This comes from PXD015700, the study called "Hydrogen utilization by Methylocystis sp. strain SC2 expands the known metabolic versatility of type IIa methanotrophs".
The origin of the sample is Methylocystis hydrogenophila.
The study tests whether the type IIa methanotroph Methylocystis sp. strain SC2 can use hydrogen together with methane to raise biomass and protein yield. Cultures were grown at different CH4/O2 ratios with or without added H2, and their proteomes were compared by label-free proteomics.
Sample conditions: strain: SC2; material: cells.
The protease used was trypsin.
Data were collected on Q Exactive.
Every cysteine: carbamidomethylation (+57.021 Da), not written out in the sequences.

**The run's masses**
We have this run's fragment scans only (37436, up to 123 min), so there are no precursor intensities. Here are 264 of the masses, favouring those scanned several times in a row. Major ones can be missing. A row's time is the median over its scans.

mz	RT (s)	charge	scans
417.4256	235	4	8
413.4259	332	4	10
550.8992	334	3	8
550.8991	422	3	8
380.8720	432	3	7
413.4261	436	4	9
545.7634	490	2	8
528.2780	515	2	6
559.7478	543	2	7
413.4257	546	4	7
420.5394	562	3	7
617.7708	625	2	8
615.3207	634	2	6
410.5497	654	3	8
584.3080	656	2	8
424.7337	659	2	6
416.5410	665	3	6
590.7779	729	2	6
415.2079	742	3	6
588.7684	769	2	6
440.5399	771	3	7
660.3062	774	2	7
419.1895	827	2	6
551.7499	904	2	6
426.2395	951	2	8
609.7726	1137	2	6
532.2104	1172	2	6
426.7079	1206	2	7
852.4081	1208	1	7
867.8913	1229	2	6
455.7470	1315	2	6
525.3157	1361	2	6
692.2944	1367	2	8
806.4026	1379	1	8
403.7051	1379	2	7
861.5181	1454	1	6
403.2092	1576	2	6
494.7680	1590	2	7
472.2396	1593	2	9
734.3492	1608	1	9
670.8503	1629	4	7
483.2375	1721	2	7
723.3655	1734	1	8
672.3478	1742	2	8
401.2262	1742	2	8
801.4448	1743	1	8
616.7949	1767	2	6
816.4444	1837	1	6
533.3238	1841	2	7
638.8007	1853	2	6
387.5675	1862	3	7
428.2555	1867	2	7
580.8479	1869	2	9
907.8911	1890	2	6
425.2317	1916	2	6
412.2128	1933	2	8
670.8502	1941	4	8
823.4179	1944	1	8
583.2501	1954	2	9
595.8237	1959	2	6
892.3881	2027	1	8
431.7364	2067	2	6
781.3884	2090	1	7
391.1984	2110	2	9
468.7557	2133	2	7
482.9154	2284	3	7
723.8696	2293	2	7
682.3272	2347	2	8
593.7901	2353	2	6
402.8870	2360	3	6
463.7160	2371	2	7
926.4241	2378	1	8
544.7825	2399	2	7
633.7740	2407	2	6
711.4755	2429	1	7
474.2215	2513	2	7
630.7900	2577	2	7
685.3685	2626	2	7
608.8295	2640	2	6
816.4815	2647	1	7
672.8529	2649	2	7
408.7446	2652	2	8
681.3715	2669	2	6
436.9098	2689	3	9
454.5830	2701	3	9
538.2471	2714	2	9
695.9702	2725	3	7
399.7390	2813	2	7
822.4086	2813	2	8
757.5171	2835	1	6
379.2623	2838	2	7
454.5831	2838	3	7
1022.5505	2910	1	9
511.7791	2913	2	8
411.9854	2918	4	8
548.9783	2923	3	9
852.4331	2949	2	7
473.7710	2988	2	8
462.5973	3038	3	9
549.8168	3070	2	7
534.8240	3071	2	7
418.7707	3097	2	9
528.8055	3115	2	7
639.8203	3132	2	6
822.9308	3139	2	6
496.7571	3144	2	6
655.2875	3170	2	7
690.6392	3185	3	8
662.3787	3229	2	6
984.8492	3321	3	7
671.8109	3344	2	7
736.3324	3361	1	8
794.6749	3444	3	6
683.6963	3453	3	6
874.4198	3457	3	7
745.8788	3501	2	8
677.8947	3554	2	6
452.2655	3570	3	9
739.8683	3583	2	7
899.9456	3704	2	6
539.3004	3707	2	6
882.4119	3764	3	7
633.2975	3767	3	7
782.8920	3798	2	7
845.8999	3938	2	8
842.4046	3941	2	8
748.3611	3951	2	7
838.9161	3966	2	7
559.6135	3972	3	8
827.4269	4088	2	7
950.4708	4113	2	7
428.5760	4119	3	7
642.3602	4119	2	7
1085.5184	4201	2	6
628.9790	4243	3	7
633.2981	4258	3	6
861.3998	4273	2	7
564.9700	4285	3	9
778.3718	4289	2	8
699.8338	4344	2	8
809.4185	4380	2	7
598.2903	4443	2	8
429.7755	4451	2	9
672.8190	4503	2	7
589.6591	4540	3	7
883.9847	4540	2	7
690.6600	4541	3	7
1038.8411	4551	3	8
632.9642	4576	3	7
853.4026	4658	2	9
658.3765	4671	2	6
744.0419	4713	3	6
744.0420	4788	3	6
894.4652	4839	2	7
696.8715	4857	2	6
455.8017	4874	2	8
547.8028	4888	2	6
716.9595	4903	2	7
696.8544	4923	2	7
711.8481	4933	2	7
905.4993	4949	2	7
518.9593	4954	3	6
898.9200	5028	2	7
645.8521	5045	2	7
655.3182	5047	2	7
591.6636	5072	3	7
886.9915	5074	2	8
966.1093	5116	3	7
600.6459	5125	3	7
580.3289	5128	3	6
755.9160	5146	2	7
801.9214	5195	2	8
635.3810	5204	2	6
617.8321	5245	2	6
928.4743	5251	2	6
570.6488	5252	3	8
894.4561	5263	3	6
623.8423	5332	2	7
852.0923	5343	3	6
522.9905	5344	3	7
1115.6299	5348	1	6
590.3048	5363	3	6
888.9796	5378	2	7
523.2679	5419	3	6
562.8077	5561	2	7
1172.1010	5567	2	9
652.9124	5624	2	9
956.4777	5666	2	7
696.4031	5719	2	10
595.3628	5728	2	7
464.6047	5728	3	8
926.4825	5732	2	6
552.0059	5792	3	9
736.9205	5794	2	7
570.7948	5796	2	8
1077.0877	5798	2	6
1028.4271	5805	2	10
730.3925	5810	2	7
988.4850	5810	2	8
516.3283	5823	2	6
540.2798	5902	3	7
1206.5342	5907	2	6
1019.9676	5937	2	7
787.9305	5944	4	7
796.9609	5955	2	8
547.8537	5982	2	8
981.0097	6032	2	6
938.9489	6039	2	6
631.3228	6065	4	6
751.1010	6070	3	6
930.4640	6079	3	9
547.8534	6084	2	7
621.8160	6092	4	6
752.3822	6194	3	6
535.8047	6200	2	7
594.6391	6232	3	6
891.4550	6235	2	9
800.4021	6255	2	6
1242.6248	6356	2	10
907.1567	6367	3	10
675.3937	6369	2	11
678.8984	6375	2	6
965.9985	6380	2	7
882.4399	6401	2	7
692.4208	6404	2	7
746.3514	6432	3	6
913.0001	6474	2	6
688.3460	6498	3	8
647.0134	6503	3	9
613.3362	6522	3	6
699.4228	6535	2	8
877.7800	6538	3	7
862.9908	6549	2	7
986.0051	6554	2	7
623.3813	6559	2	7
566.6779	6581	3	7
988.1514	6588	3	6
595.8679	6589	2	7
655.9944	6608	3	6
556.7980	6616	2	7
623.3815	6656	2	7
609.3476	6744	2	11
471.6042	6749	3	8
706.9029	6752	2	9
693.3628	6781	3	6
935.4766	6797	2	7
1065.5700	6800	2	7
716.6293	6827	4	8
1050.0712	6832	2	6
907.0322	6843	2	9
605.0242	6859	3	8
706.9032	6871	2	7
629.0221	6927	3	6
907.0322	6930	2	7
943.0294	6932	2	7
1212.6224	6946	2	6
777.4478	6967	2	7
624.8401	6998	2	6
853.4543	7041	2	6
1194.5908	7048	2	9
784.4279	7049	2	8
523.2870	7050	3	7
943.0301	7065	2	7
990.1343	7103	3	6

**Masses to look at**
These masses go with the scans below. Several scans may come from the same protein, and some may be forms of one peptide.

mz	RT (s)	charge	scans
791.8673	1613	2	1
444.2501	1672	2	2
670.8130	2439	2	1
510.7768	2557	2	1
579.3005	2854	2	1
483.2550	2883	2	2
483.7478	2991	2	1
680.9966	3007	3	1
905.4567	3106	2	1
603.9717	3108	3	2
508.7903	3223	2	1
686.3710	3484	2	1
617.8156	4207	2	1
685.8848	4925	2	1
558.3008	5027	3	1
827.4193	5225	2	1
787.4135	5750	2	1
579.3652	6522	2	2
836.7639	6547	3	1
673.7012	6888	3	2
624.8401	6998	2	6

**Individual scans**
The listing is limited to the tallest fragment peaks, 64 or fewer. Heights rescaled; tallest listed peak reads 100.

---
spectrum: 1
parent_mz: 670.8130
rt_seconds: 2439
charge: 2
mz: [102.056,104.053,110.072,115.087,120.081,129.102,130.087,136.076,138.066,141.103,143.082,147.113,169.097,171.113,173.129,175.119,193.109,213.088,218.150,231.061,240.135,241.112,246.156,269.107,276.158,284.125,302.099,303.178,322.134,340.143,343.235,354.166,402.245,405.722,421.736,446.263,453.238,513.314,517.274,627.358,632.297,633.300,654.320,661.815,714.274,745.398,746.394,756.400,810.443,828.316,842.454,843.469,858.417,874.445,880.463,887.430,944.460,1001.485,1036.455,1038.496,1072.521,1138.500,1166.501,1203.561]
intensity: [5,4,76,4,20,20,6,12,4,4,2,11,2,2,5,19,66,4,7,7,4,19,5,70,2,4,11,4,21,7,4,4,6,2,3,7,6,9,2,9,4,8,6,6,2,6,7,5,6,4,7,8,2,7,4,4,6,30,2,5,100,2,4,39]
Fragment matches: {"y11": 1072.521, "immonium H": 110.072, "b2": 269.107, "y12": 1203.561, "y10": 1001.485, "b3-18": 322.134, "y1": 175.119, "a2": 241.112, "y5": 513.314, "y6": 627.358, "b3": 340.143, "precursor-18(2+)": 661.815, "y9": 944.460, "y7": 756.400, "immonium E": 102.056, "y2": 246.156, "y3": 303.178, "b12": 1166.501, "immonium M": 104.053, "b8": 828.316, "int. LG": 171.113, "b7": 714.274}
Proposed sequence: HMAGGMENPLGAR
P(correct): 0.99
Protein: L,D-transpeptidase (F7D13_04715, A0ABX6EFI3, Methylocystis rosea)

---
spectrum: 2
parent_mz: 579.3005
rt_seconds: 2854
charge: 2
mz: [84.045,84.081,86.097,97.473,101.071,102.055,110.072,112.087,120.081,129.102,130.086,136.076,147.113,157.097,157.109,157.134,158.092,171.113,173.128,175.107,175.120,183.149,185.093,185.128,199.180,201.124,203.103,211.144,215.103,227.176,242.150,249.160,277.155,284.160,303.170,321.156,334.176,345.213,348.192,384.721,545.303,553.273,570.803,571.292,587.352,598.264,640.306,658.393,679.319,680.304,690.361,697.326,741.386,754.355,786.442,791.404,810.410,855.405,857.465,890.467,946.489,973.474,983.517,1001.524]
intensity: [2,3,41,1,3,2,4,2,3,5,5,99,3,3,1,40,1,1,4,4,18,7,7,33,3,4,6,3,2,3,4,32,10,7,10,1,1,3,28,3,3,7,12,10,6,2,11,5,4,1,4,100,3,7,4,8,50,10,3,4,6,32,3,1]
Fragment matches: {"y6": 697.326, "immonium Y": 136.076, "y7": 810.410, "immonium L/I": 86.097, "a2": 157.134, "b2": 185.128, "int. LY-28": 249.160, "y8": 973.474, "b3": 348.192, "y1": 175.120, "y5": 640.306, "int. LY": 277.155, "y4": 553.273, "y6-18": 679.319, "immonium Q": 101.071, "immonium Q-17": 84.045, "immonium R-17": 112.087, "y6-17": 680.304, "int. LG": 171.113, "y1-18": 157.109, "y1-17": 158.092, "y2-17": 321.156, "int. YLG": 334.176}
Proposed sequence: ALYLGSSQYR
P(correct): 0.99
Protein: L,D-transpeptidase (F7D13_04715, A0ABX6EFI3, Methylocystis rosea)

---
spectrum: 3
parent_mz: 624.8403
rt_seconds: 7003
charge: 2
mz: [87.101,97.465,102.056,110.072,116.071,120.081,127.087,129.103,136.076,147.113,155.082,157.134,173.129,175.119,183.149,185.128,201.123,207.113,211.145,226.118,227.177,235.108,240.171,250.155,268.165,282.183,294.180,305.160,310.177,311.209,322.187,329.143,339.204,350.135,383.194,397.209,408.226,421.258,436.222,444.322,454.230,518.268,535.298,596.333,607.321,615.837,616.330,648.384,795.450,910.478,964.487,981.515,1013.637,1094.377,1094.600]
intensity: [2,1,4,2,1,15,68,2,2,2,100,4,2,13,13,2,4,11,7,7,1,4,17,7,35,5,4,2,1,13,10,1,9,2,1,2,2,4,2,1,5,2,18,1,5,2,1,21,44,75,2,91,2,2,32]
Fragment matches: {"b2": 155.082, "y8": 981.515, "y7": 910.478, "a2": 127.087, "y6": 795.450, "b3": 268.165, "y9": 1094.600, "y5": 648.384, "y4": 535.298, "a3": 240.171, "immonium F": 120.081, "y1": 175.119, "int. PL-28": 183.149, "a4": 311.209, "y2": 322.187, "b4": 339.204, "b3-18": 250.155, "int. PL": 211.145, "int. PLA": 282.183, "b5": 454.230, "y3": 421.258, "int. LA-28": 157.134, "int. PLAD": 397.209, "y8-17": 964.487, "b5-18": 436.222, "y4-17": 518.268, "y2-17": 305.160, "int. LA": 185.128, "precursor-18(2+)": 615.837, "y10(2+)": 596.333, "precursor-17(2+)": 616.330}
Proposed sequence: GPLADFLNVFR
P(correct): 0.99
Protein: L,D-transpeptidase (F7D13_04715, A0ABX6EFI3, Methylocystis rosea)

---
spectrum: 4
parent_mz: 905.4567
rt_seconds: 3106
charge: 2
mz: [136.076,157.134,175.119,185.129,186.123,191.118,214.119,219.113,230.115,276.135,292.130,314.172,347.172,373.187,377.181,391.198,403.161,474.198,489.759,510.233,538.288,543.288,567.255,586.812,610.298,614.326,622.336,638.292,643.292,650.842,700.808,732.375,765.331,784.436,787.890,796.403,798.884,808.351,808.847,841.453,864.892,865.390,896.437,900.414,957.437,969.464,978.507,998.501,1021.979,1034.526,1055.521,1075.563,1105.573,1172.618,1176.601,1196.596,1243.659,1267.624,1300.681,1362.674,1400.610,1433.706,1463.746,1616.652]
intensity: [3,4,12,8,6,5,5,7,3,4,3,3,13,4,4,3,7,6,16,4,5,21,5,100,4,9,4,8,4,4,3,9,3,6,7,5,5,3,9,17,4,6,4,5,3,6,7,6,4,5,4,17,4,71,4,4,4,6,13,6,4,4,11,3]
Fragment matches: {"y12(2+)": 586.812, "y12": 1172.618, "y5": 543.288, "y11": 1075.563, "y9": 841.453, "y10(2+)": 489.759, "y14": 1300.681, "b3": 347.172, "y1": 175.119, "y15": 1463.746, "y6": 614.326, "y15(2+)": 732.375, "int. IA": 185.129, "b6": 638.292, "b2": 219.113, "y10": 978.507, "y16-17(2+)": 787.890, "b13": 1267.624, "y8": 784.436, "b9": 969.464, "y11(2+)": 538.288, "y16(2+)": 796.403, "b5": 567.255, "a2": 191.118, "y13(2+)": 622.336, "y14(2+)": 650.842, "int. IA-28": 157.134, "y13": 1243.659, "a6": 610.298, "b12": 1196.596, "int. FQ": 276.135, "b4": 510.233, "immonium Y": 136.076, "int. QY": 292.130}
Proposed sequence: AFQYGAPPHGGIAPGVDR
P(correct): 0.99
Protein: Aspartate--tRNA(Asp/Asn) ligase (aspS, A0ABX6EJ27, Methylocystis rosea)

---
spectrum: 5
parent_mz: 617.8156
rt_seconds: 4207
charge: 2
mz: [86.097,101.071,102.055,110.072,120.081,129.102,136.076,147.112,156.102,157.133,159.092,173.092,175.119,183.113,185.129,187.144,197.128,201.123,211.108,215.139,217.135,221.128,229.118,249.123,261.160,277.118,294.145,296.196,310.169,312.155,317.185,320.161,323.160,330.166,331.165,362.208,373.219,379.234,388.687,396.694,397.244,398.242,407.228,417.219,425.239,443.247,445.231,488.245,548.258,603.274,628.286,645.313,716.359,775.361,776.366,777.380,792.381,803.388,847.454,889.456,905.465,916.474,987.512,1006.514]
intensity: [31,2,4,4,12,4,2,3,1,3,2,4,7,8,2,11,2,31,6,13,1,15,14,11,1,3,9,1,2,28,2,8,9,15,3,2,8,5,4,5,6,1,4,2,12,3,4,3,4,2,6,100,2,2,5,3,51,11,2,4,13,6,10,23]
Fragment matches: {"y5": 645.313, "y6": 792.381, "immonium L/I": 86.097, "a2": 201.123, "b3-18": 312.155, "y8": 1006.514, "b3": 330.166, "b2": 229.118, "y7": 905.465, "int. TL": 215.139, "immonium F": 120.081, "b4-18": 425.239, "int. TL-28": 187.144, "y5(2+)": 323.160, "y1": 175.119, "b2-18": 211.108, "y5-17": 628.286, "y6(2+)": 396.694, "a1": 102.055, "y4": 548.258, "b4": 443.247, "y6-17": 775.361, "int. TLF": 362.208, "y3": 417.219, "immonium Q": 101.071, "int. TL-18": 197.128, "int. LF": 261.160}
Proposed sequence: EVTLFPMNQR
P(correct): 0.99
Protein: Aspartate--tRNA(Asp/Asn) ligase (aspS, A0ABX6EJ27, Methylocystis rosea)

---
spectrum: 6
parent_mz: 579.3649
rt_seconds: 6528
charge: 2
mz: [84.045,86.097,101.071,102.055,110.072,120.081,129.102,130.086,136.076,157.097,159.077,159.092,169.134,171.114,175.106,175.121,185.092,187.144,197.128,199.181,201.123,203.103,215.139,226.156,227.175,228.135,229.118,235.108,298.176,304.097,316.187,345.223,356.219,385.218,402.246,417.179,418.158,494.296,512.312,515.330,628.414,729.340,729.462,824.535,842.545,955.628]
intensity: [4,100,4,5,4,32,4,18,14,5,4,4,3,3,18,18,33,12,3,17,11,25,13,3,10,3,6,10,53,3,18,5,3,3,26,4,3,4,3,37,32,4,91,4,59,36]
Fragment matches: {"immonium L/I": 86.097, "y7": 729.462, "y8": 842.545, "b3-18": 298.176, "y5": 515.330, "y9": 955.628, "b2-18": 185.092, "y6": 628.414, "y4": 402.246, "b2": 203.103, "b3": 316.187, "a2": 175.106, "y1": 175.121, "int. LL-28": 199.181, "int. TL": 215.139, "int. TL-28": 187.144, "int. LL": 227.175, "y3": 345.223, "y8-18": 824.535, "b5-18": 512.312, "int. LGG": 228.135, "int. TL-18": 197.128, "y4-17": 385.218, "int. LG": 171.114}
Proposed sequence: TTLLTILGGLR
P(correct): 0.99
Protein: ATP-binding cassette domain-containing protein (F7D13_12075, A0ABX6EJY5, Methylocystis rosea)

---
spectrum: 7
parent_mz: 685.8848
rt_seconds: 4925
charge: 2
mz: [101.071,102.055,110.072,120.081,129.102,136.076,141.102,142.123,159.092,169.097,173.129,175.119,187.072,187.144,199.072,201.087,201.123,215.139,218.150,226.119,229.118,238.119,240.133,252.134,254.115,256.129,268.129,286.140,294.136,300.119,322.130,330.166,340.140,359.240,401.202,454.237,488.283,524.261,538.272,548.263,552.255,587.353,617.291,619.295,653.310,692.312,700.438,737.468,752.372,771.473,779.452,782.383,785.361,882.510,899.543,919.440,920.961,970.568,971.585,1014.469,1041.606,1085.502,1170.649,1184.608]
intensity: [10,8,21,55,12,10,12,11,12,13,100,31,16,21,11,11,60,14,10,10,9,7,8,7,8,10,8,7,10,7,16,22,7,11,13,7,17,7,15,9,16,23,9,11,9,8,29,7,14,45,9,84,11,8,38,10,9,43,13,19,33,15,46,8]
Fragment matches: no assignments
Proposed sequence: no confident match

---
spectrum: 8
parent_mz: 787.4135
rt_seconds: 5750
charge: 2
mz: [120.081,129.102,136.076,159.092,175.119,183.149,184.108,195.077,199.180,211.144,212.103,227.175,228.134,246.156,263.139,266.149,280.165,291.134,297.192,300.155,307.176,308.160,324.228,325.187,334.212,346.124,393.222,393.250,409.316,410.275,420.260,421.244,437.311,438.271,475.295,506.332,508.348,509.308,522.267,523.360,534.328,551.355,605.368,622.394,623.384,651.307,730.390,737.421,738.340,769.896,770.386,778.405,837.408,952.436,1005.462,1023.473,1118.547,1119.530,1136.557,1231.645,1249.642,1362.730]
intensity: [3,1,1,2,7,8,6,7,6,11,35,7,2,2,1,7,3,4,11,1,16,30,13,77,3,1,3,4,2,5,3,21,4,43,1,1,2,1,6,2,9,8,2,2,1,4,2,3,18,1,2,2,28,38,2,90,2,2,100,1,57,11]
Fragment matches: {"y10": 1136.557, "y9": 1023.473, "b3": 325.187, "y11": 1249.642, "b4": 438.271, "y8": 952.436, "b2": 212.103, "b3-17": 308.160, "y7": 837.408, "b4-17": 421.244, "y6": 738.340, "b3-18": 307.176, "int. PLL": 324.228, "y12": 1362.730, "int. PL": 211.144, "a3": 297.192, "b5-17": 534.328, "b5": 551.355, "int. PL-28": 183.149, "y1": 175.119, "b2-17": 195.077, "int. LL": 227.175, "y4": 522.267, "a2": 184.108, "int. LL-28": 199.180, "a4": 410.275, "y5": 651.307, "int. PLLI": 437.311, "immonium F": 120.081, "y3": 393.222, "b7": 737.421, "b4-18": 420.260, "y10-18": 1118.547, "b6": 622.394, "b6-17": 605.368, "y2": 246.156, "y13(2+)": 730.390, "a5": 523.360, "precursor-18(2+)": 778.405, "y9-18": 1005.462, "int. PLLIA": 508.348, "y10-17": 1119.530, "int. IAD": 300.155, "int. SEE": 346.124}
Proposed sequence: NPLLIADVSEEFAR
P(correct): 0.99
Protein: Aspartate--tRNA(Asp/Asn) ligase (aspS, A0ABX6EJ27, Methylocystis rosea)

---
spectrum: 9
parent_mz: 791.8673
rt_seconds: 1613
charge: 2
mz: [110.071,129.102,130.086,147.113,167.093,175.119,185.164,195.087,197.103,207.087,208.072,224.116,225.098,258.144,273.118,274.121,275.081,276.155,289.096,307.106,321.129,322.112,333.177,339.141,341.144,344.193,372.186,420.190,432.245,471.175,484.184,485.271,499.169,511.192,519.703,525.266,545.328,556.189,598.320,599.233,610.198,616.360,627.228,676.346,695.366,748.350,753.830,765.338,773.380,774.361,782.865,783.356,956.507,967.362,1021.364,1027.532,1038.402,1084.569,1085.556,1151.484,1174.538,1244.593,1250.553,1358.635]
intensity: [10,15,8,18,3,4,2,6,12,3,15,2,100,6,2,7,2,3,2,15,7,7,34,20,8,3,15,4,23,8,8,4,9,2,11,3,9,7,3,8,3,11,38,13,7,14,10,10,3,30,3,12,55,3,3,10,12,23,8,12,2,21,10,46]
Fragment matches: {"b2": 225.098, "y9": 956.507, "y13": 1358.635, "b6": 627.228, "y3": 333.177, "y11": 1084.569, "y4": 432.245, "y12": 1244.593, "b3": 339.141, "y1": 147.113, "y1-18": 129.102, "y14(2+)": 748.350, "a2": 197.103, "b10": 1038.402, "precursor-17(2+)": 783.356, "b11": 1151.484, "b10(2+)": 519.703, "y6": 616.360, "y10": 1027.532, "b12": 1250.553, "immonium H": 110.071, "y5": 545.328, "b4": 499.169, "a4": 471.175, "a6": 599.233, "b9(2+)": 484.184, "y1-17": 130.086, "int. PNE": 341.144, "b5": 556.189, "b3-17": 322.112, "b3-18": 321.129, "y2-18": 258.144, "b10-17": 1021.364, "b2-18": 207.087, "b9": 967.362, "int. PNEAL": 525.266, "b6-17": 610.198, "y2": 276.155, "precursor-18(2+)": 782.865, "b10-17(2+)": 511.192, "int. CGA": 289.096, "int. NC": 275.081}
Proposed sequence: SHNCGAPNEALVGQ[Deamidated]K
P(correct): 0.99
Protein: Aspartate--tRNA(Asp/Asn) ligase (aspS, A0ABX6EJ27, Methylocystis rosea)

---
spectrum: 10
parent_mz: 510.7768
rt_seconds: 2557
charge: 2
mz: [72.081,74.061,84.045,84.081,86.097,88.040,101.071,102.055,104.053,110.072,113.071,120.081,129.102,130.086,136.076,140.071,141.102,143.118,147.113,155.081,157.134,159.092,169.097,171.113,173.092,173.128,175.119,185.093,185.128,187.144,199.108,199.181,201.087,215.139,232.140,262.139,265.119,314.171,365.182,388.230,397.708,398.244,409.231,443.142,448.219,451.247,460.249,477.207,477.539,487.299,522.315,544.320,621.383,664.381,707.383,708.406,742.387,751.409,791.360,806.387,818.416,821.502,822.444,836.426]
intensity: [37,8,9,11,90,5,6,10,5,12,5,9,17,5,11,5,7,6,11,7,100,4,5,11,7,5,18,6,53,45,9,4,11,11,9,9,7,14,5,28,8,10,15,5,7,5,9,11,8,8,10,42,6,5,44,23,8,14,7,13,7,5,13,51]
Fragment matches: {"a2": 157.134, "immonium L/I": 86.097, "b2": 185.128, "y8": 836.426, "y7": 707.383, "y6": 544.320, "immonium V": 72.081, "y4": 388.230, "y1": 175.119, "b3": 314.171, "immonium Y": 136.076, "immonium E": 102.055, "immonium E-18": 84.045, "y2": 232.140, "y5": 487.299, "y8-18": 818.416}
Proposed sequence: AIEYGVGVGR
P(correct): 0.99
Protein: L,D-transpeptidase (F7D13_04715, A0ABX6EFI3, Methylocystis rosea)

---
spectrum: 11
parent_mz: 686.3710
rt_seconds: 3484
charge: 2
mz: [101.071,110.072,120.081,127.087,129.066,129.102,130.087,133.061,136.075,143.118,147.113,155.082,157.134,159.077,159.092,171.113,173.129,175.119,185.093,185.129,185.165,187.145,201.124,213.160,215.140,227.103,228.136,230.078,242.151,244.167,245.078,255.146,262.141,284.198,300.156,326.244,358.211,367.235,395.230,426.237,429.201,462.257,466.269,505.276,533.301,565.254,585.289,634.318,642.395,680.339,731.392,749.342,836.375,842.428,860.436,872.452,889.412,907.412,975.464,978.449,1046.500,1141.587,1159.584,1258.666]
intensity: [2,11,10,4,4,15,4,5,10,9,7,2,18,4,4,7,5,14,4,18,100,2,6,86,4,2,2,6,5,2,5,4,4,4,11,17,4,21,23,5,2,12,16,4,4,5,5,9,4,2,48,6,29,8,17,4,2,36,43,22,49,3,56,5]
Fragment matches: {"a2": 185.165, "b2": 213.160, "y11": 1159.584, "y10": 1046.500, "y7": 731.392, "y9": 975.464, "int. LA": 185.129, "int. LA-28": 157.134, "b3": 326.244, "y8": 860.436, "y1-18": 129.102, "y4": 462.257, "int. LAD": 300.156, "y8-18": 842.428, "y1": 147.113, "int. SL": 201.124, "int. SL-28": 173.129, "int. PTASLD": 585.289, "int. DE": 245.078, "y1-17": 130.087, "y2": 262.141, "int. AS": 159.077, "int. VLA": 284.198, "int. LADE": 429.201, "int. EP": 227.103}
Proposed sequence: IVLADEPTASLDK
P(correct): 0.99
Protein: ATP-binding cassette domain-containing protein (F7D13_12075, A0ABX6EJY5, Methylocystis rosea)

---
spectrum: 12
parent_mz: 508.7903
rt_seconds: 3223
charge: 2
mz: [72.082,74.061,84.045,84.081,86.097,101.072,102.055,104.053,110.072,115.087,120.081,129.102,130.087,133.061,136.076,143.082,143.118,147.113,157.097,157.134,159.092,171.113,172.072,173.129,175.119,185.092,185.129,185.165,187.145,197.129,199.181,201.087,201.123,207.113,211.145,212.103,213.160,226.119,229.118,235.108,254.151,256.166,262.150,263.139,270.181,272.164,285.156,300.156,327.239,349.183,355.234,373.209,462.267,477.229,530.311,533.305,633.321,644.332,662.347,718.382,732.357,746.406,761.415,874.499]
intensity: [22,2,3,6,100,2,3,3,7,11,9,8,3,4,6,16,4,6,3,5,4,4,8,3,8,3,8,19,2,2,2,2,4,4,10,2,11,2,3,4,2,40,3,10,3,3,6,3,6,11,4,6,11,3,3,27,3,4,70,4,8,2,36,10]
Fragment matches: {"immonium L/I": 86.097, "b3": 256.166, "y7": 761.415, "y5": 533.305, "b2": 143.082, "a2": 115.087, "y4": 462.267, "y3": 349.183, "y8": 874.499, "y1": 175.119, "int. AL": 185.129, "int. AL-28": 157.134, "int. LS": 201.123, "int. ID": 229.118, "int. LS-28": 173.129, "y2": 262.150, "int. IDA": 300.156}
Proposed sequence: AALIDALSSR
P(correct): 0.99
Protein: Bifunctional adenosylcobalamin biosynthesis protein (cobU, A0ABX6EH64, Methylocystis rosea)

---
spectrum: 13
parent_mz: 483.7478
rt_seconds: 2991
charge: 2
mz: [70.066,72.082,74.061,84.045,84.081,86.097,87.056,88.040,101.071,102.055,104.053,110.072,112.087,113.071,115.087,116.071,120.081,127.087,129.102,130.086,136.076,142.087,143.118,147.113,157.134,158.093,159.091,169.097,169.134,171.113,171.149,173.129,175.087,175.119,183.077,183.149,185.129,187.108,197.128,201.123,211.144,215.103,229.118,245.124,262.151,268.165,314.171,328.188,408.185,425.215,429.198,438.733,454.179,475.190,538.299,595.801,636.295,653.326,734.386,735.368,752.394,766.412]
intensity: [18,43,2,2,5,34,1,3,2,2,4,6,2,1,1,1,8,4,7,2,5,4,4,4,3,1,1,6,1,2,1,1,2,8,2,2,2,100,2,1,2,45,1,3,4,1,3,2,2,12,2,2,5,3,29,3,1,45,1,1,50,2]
Fragment matches: {"a2": 187.108, "y6": 752.394, "y5": 653.326, "b2": 215.103, "immonium V": 72.082, "immonium L/I": 86.097, "y4": 538.299, "y3": 425.215, "y1": 175.119, "immonium Y": 136.076, "y2": 262.151, "a1": 88.040, "y2-17": 245.124, "b3": 314.171, "y3-17": 408.185, "int. VDL": 328.188, "b4": 429.198, "immonium R-17": 112.087, "int. DL-28": 201.123, "int. DL": 229.118, "y5-17": 636.295, "y1-17": 158.093, "y6-18": 734.386, "y6-17": 735.368}
Proposed sequence: DVVDLYSR
P(correct): 0.99
Protein: L,D-transpeptidase (F7D13_04715, A0ABX6EFI3, Methylocystis rosea)

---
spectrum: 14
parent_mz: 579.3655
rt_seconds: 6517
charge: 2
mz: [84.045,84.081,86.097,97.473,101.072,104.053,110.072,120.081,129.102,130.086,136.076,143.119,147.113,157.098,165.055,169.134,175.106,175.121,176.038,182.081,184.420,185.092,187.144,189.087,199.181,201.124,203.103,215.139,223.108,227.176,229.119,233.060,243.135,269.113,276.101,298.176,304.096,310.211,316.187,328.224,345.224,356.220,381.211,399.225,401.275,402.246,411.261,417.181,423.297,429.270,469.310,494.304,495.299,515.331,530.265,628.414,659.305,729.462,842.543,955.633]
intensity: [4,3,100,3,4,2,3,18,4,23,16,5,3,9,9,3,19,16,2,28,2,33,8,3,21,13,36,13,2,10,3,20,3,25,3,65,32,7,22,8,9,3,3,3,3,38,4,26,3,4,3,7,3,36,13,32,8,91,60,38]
Same precursor as scan 6 and at about the same time. Recurring here: that scan's y1, y3, y4, y5, y6, y7, y8 and y9.
Fragment matches: {"immonium L/I": 86.097, "y7": 729.462, "b3-18": 298.176, "y8": 842.543, "y4": 402.246, "y9": 955.633, "y5": 515.331, "b2": 203.103, "b2-18": 185.092, "y6": 628.414, "b3": 316.187, "int. LL-28": 199.181, "a2": 175.106, "y1": 175.121, "int. TL": 215.139, "int. LL": 227.176, "y3": 345.224, "int. TL-28": 187.144, "int. TLL": 328.224, "int. TLL-18": 310.211, "b4": 429.270, "b4-18": 411.261, "y9-18(2+)": 469.310, "a4": 401.275}
Proposed sequence: TTLLTILGGLR
P(correct): 0.99
Protein: ATP-binding cassette domain-containing protein (F7D13_12075, A0ABX6EJY5, Methylocystis rosea)

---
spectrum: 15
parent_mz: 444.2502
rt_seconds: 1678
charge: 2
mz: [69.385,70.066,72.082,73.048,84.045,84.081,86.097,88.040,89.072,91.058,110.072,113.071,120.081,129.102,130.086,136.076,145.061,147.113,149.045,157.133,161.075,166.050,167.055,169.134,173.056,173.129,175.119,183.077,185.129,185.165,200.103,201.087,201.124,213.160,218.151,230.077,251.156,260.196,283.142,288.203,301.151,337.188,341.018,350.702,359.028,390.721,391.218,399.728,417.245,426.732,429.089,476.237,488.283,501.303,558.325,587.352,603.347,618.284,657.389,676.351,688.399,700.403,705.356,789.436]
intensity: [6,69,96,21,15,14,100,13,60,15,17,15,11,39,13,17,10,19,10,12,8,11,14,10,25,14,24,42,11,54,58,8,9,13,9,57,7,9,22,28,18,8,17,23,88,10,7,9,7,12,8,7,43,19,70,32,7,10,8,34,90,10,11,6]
Fragment matches: {"immonium L/I": 86.097, "immonium V": 72.082, "y6": 688.399, "b2": 200.103, "y4": 488.283, "b2-17": 183.077, "y5": 587.352, "y2": 288.203, "y1": 175.119, "b3-18": 283.142, "b3": 301.151, "immonium E-18": 84.045, "y7-18(2+)": 399.728, "y3": 417.245}
Proposed sequence: AQTVAELR
P(correct): 0.99
Protein: Hydroxyacylglutathione hydrolase (gloB, A0A3G8M832, Methylocystis rosea)
Probable second peptide in the scan: DGGVGPGSIK [z=2] - y1 147.113, b2 173.056, b3 230.077, y2 260.196, y5 501.303, y6 558.325, y7 657.389

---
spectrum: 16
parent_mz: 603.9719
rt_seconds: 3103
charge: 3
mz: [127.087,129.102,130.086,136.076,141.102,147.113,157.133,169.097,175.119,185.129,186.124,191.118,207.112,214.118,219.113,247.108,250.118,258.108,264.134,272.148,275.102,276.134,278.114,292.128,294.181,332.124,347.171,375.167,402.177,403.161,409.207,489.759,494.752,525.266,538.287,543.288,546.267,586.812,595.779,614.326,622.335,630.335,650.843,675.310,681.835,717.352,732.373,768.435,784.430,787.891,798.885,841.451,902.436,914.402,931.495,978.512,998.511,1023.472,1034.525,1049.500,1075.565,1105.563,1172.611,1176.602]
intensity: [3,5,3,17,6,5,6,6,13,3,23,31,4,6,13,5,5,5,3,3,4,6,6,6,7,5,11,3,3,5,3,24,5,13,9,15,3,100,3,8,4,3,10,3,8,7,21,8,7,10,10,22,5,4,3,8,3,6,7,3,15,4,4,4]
Same neutral mass as scan 4, at another charge and at about the same time. The peaks in common include that scan's y10(2+), y11, y11(2+), y12, y12(2+), y13(2+), y14(2+) and y15(2+).
Fragment matches: {"y12(2+)": 586.812, "a2": 191.118, "y10(2+)": 489.759, "y9": 841.451, "y15(2+)": 732.373, "immonium Y": 136.076, "y5": 543.288, "y11": 1075.565, "b2": 219.113, "y1": 175.119, "b3": 347.171, "y16-17(2+)": 787.891, "y14(2+)": 650.843, "y11(2+)": 538.287, "y6": 614.326, "y10": 978.512, "y8": 784.430, "int. AP-28": 141.102, "int. IA-28": 157.133, "int. FQ": 276.134, "int. QY": 292.128, "int. AP": 169.097, "y12": 1172.611, "y13(2+)": 622.335, "int. QY-28": 264.134, "y5(2+)": 272.148, "int. IA": 185.129}
Proposed sequence: AFQYGAPPHGGIAPGVDR
P(correct): 0.99
Protein: Aspartate--tRNA(Asp/Asn) ligase (aspS, A0ABX6EJ27, Methylocystis rosea)
Probable second peptide in the scan: GTFNLEHDFK [z=2] - y1 147.113, y2 294.181, y3 409.207, y4 546.267, y5 675.310, y7 902.436, b8 914.402, y8 1049.500

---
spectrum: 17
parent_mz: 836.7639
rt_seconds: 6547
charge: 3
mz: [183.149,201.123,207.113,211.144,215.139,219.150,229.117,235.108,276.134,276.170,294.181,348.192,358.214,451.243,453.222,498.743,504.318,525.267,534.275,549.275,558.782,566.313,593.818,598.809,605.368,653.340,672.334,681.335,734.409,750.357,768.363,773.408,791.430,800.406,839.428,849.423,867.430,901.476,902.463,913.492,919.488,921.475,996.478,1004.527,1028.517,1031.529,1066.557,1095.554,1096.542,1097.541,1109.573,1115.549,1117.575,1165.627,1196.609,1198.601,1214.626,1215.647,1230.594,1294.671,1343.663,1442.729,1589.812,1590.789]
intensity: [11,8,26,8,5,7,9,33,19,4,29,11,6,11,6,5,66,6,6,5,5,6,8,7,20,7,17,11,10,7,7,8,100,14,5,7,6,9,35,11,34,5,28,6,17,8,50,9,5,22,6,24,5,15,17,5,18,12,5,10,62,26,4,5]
Fragment matches: {"y7": 791.430, "y4": 504.318, "b12": 1343.663, "y9": 1066.557, "y8-17": 902.463, "y8": 919.488, "b2": 235.108, "y2": 294.181, "b13": 1442.729, "a2": 207.113, "b10": 1115.549, "b10-18": 1097.541, "y5": 605.368, "int. FQ": 276.134, "b11": 1214.626, "b11-18": 1196.609, "b9": 1028.517, "b12(2+)": 672.334, "y10": 1165.627, "b7": 800.406, "y8-18(2+)": 451.243, "b3": 348.192, "b8": 913.492, "int. LP-28": 183.149, "int. PAHFID": 681.335, "y11": 1294.671, "y6": 734.409, "int. ID": 229.117, "y8-18": 901.476, "int. ID-28": 201.123, "int. LP": 211.144, "b6": 653.340, "b11-18(2+)": 598.809, "int. PIF": 358.214, "y9-17(2+)": 525.267, "int. PAHF": 453.222, "b10-18(2+)": 549.275, "b14": 1589.812, "y2-18": 276.170}
Proposed sequence: AYLPAHFIDSVEVFQGETPIFK
P(correct): 0.99
Protein: Quinoprotein dehydrogenase-associated SoxYZ-like carrier (F7D13_10870, A0ABX6EM22, Methylocystis rosea)

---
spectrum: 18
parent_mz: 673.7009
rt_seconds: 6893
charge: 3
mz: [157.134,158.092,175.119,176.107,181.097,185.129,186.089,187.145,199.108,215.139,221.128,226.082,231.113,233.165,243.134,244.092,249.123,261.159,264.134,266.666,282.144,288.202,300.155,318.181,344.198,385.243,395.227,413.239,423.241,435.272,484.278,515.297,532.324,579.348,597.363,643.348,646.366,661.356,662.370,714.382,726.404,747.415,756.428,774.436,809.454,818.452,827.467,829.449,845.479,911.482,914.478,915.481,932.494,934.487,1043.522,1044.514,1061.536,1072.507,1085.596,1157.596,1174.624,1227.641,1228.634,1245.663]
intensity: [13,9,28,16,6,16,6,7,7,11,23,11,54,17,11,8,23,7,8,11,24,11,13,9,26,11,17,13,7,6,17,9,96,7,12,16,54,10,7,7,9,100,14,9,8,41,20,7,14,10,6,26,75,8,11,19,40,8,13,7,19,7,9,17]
Fragment matches: {"y6": 747.415, "y4": 532.324, "y8": 932.494, "y5": 646.366, "b2-18": 231.113, "y7": 818.452, "y9": 1061.536, "y1": 175.119, "b3-18": 344.198, "int. PTT-18": 282.144, "a2": 221.128, "b2": 249.123, "b8-18": 827.467, "y9-17": 1044.514, "y10": 1174.624, "int. PTTIA": 484.278, "y11": 1245.663, "int. FL-28": 233.165, "int. IA": 185.129, "b6-18": 643.348, "b7-18": 756.428, "b8": 845.479, "int. TLPT": 413.239, "int. IA-28": 157.134, "int. PTT": 300.155, "int. PTTIAL": 597.363, "int. EN-18": 226.082, "int. TL": 215.139, "y4(2+)": 266.666, "int. LE": 243.134, "y2": 288.202, "y9-18": 1043.522, "b6": 661.356, "y4-17": 515.297, "y1-17": 158.092, "b7": 774.436, "y11-17": 1228.634, "int. EN": 244.092, "y10-17": 1157.596, "int. TL-28": 187.145, "y15(2+)": 829.449, "int. PT": 199.108, "y11-18": 1227.641, "int. FL": 261.159, "y3": 435.272, "int. PT-18": 181.097, "int. NA": 186.089, "y8-18": 914.478}
Proposed sequence: FTLPTTIALENATNPFLR
P(correct): 0.99
Protein: Hydroxyacylglutathione hydrolase (gloB, A0A3G8M832, Methylocystis rosea)

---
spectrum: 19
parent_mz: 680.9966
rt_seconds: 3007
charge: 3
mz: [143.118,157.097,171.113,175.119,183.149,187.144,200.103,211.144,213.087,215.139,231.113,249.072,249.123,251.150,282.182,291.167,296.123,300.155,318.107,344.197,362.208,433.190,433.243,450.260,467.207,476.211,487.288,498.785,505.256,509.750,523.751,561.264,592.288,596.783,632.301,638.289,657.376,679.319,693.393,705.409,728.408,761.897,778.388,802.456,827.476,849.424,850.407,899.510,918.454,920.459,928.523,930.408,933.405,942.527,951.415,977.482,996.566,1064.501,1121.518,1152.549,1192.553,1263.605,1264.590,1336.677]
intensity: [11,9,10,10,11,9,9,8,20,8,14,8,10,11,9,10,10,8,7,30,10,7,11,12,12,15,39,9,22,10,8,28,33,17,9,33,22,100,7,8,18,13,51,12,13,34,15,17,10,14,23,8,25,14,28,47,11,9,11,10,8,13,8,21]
Fragment matches: {"y6": 679.319, "y7": 778.388, "y10": 977.482, "y8": 849.424, "y5": 592.288, "b6": 638.289, "b9": 951.415, "b11(2+)": 561.264, "b9-18": 933.405, "y4": 505.256, "int. PD": 213.087, "b12(2+)": 596.783, "b9(2+)": 476.211, "y9": 920.459, "b13": 1263.605, "b9-18(2+)": 467.207, "int. IG-28": 143.118, "b11": 1121.518, "b2": 251.150, "int. IG": 171.113, "y1": 175.119, "int. TI-28": 187.144, "int. GAA": 200.103, "b10": 1064.501, "b13(2+)": 632.301, "b10-18(2+)": 523.751, "b12": 1192.553, "int. TI": 215.139}
Proposed sequence: IHGSNEPDTIGAAVSSGCIR
P(correct): 0.99
Protein: L,D-transpeptidase (F7D13_04715, A0ABX6EFI3, Methylocystis rosea)

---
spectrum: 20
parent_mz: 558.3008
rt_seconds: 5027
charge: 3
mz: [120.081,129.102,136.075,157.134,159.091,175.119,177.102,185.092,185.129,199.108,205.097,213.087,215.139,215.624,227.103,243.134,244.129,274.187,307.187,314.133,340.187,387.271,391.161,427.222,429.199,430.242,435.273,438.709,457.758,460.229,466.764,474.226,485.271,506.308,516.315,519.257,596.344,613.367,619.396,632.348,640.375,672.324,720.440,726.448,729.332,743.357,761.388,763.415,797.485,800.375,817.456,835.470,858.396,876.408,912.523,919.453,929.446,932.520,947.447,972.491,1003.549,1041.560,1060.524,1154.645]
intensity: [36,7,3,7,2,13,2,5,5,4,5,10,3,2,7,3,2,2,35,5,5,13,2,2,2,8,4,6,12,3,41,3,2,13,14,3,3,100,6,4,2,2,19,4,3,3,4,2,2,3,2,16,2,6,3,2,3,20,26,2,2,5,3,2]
Fragment matches: {"y5": 613.367, "immonium F": 120.081, "y5(2+)": 307.187, "b9": 947.447, "y4": 516.315, "y1": 175.119, "y3": 387.271, "int. AI-28": 157.134, "int. PE": 227.103, "b8": 876.408, "int. FG": 205.097, "int. AI": 185.129, "int. IPE": 340.187, "int. PE-28": 199.108, "y6": 726.448, "y5-17": 596.344, "b10": 1060.524, "b9-18": 929.446, "int. FG-28": 177.102, "b8-18": 858.396, "y7": 797.485, "b6": 672.324, "a9": 919.453}
Proposed sequence: VTQEDVFGAIPEVLR
P(correct): 0.50
Other contenders: VTQEDVFGAIEPVLR (0.25)
The peaks leave doubt about the order of one residue pair.

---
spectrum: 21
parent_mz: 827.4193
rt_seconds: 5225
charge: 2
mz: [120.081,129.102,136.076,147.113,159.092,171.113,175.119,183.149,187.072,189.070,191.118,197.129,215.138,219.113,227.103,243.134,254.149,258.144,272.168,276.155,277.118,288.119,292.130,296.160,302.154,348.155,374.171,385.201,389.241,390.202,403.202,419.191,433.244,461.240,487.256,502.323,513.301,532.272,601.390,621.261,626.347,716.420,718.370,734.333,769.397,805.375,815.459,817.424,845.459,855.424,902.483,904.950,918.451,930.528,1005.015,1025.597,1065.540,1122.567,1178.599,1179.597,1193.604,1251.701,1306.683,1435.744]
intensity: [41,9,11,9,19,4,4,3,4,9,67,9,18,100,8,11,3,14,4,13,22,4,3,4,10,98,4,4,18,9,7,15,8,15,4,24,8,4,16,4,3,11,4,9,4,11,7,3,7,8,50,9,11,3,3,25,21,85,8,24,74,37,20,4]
Fragment matches: {"b2": 219.113, "b3": 348.155, "y10": 1122.567, "y11": 1193.604, "a2": 191.118, "y8": 902.483, "immonium F": 120.081, "y4": 502.323, "int. FE": 277.118, "y9": 1065.540, "y12": 1306.683, "int. EI-28": 215.138, "y3": 389.241, "y5": 601.390, "b4": 461.240, "y2-18": 258.144, "y2": 276.155, "y6": 716.420, "immonium Y": 136.076, "int. EI": 243.134, "y1": 147.113, "int. FEI": 390.202, "y1-18": 129.102, "a4": 433.244, "y7": 845.459, "y13": 1435.744, "y13(2+)": 718.370, "int. GE": 187.072, "b5": 532.272, "int. AGY": 292.130}
Proposed sequence: AFEIAGYGEDVLIEK
P(correct): 0.99
Protein: Aspartate--tRNA(Asp/Asn) ligase (aspS, A0ABX6EJ27, Methylocystis rosea)

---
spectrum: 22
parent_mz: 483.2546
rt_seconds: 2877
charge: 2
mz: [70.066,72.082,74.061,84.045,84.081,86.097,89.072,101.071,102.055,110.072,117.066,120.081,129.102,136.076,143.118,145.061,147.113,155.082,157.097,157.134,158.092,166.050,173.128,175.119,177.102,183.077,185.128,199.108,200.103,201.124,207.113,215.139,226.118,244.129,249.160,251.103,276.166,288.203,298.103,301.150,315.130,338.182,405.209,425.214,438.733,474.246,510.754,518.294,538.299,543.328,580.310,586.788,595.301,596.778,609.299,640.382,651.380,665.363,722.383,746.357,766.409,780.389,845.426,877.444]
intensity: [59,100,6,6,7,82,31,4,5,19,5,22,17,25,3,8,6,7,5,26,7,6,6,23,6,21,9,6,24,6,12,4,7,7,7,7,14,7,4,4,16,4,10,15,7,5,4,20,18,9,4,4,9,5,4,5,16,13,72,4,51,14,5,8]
Fragment matches: {"immonium V": 72.082, "immonium L/I": 86.097, "y6": 722.383, "y1": 175.119, "immonium F": 120.081, "y4": 518.294, "int. GV-28": 129.102, "y2": 276.166, "y5": 665.363, "y3": 405.209, "b2": 145.061, "b3-18": 226.118, "b3": 244.129, "y1-17": 158.092, "immonium E-18": 84.045, "immonium T": 74.061, "a2": 117.066, "immonium E": 102.055, "int. GV": 157.097, "precursor-18(2+)": 474.246, "b4": 301.150}
Proposed sequence: SGVGFIETR
P(correct): 0.98
Protein: Quinoprotein dehydrogenase-associated SoxYZ-like carrier (F7D13_10870, A0ABX6EM22, Methylocystis rosea)
Probable second peptide in the scan: AQDLLSYR [z=2] - b2 200.103, b3 315.130, y2 338.182, y3 425.214, y4 538.299, y5 651.380, y6 766.409

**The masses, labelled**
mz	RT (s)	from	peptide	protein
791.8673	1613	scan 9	SHNCGAPNEALVGQ[Deamidated]K	aspS
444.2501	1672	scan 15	AQTVAELR	gloB
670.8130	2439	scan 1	HMAGGMENPLGAR	L,D-transpeptidase (A0ABX6EFI3)
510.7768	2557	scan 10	AIEYGVGVGR	L,D-transpeptidase (A0ABX6EFI3)
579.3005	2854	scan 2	ALYLGSSQYR	L,D-transpeptidase (A0ABX6EFI3)
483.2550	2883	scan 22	SGVGFIETR	Quinoprotein dehydrogenase-associated SoxYZ-like carrier (A0ABX6EM22)
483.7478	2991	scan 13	DVVDLYSR	L,D-transpeptidase (A0ABX6EFI3)
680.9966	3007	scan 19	IHGSNEPDTIGAAVSSGCIR	L,D-transpeptidase (A0ABX6EFI3)
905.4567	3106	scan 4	AFQYGAPPHGGIAPGVDR	aspS
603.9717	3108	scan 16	AFQYGAPPHGGIAPGVDR	aspS
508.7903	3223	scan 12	AALIDALSSR	cobU
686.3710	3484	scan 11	IVLADEPTASLDK	ATP-binding cassette domain-containing protein (A0ABX6EJY5)
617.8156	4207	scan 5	EVTLFPMNQR	aspS
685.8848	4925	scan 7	unassigned	-
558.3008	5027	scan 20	VTQEDVFGAIPEVLR (only a guess)	-
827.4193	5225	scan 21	AFEIAGYGEDVLIEK	aspS
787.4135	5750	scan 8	NPLLIADVSEEFAR	aspS
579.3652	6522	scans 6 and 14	TTLLTILGGLR	ATP-binding cassette domain-containing protein (A0ABX6EJY5)
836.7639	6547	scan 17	AYLPAHFIDSVEVFQGETPIFK	Quinoprotein dehydrogenase-associated SoxYZ-like carrier (A0ABX6EM22)
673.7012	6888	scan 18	FTLPTTIALENATNPFLR	gloB
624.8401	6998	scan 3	GPLADFLNVFR	L,D-transpeptidase (A0ABX6EFI3)

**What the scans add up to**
- Scans 1, 2, 3, 10, 13 and 19: 6 peptides of L,D-transpeptidase (F7D13_04715, A0ABX6EFI3, Methylocystis rosea). These scans cover residues 30-40, 79-88, 124-166 and 171-178 of its 189 residues.
- Scans 4, 5, 8, 9, 16 and 21: 5 peptides of Aspartate--tRNA(Asp/Asn) ligase (aspS, A0ABX6EJ27, Methylocystis rosea). These scans cover residues 6-20, 295-308, 502-516, 523-540 and 553-562 of its 593 residues.
- Scans 6, 11 and 14: 2 peptides of ATP-binding cassette domain-containing protein (F7D13_12075, A0ABX6EJY5, Methylocystis rosea). These scans cover residues 47-57 and 164-176 of its 222 residues.
- Scans 15 and 18: 2 peptides of Hydroxyacylglutathione hydrolase (gloB, A0A3G8M832, Methylocystis rosea). These scans cover residues 196-203 and 208-225 of its 258 residues.
- Scans 17 and 22: 2 peptides of Quinoprotein dehydrogenase-associated SoxYZ-like carrier (F7D13_10870, A0ABX6EM22, Methylocystis rosea). These scans cover residues 102-110 and 196-217 of its 264 residues.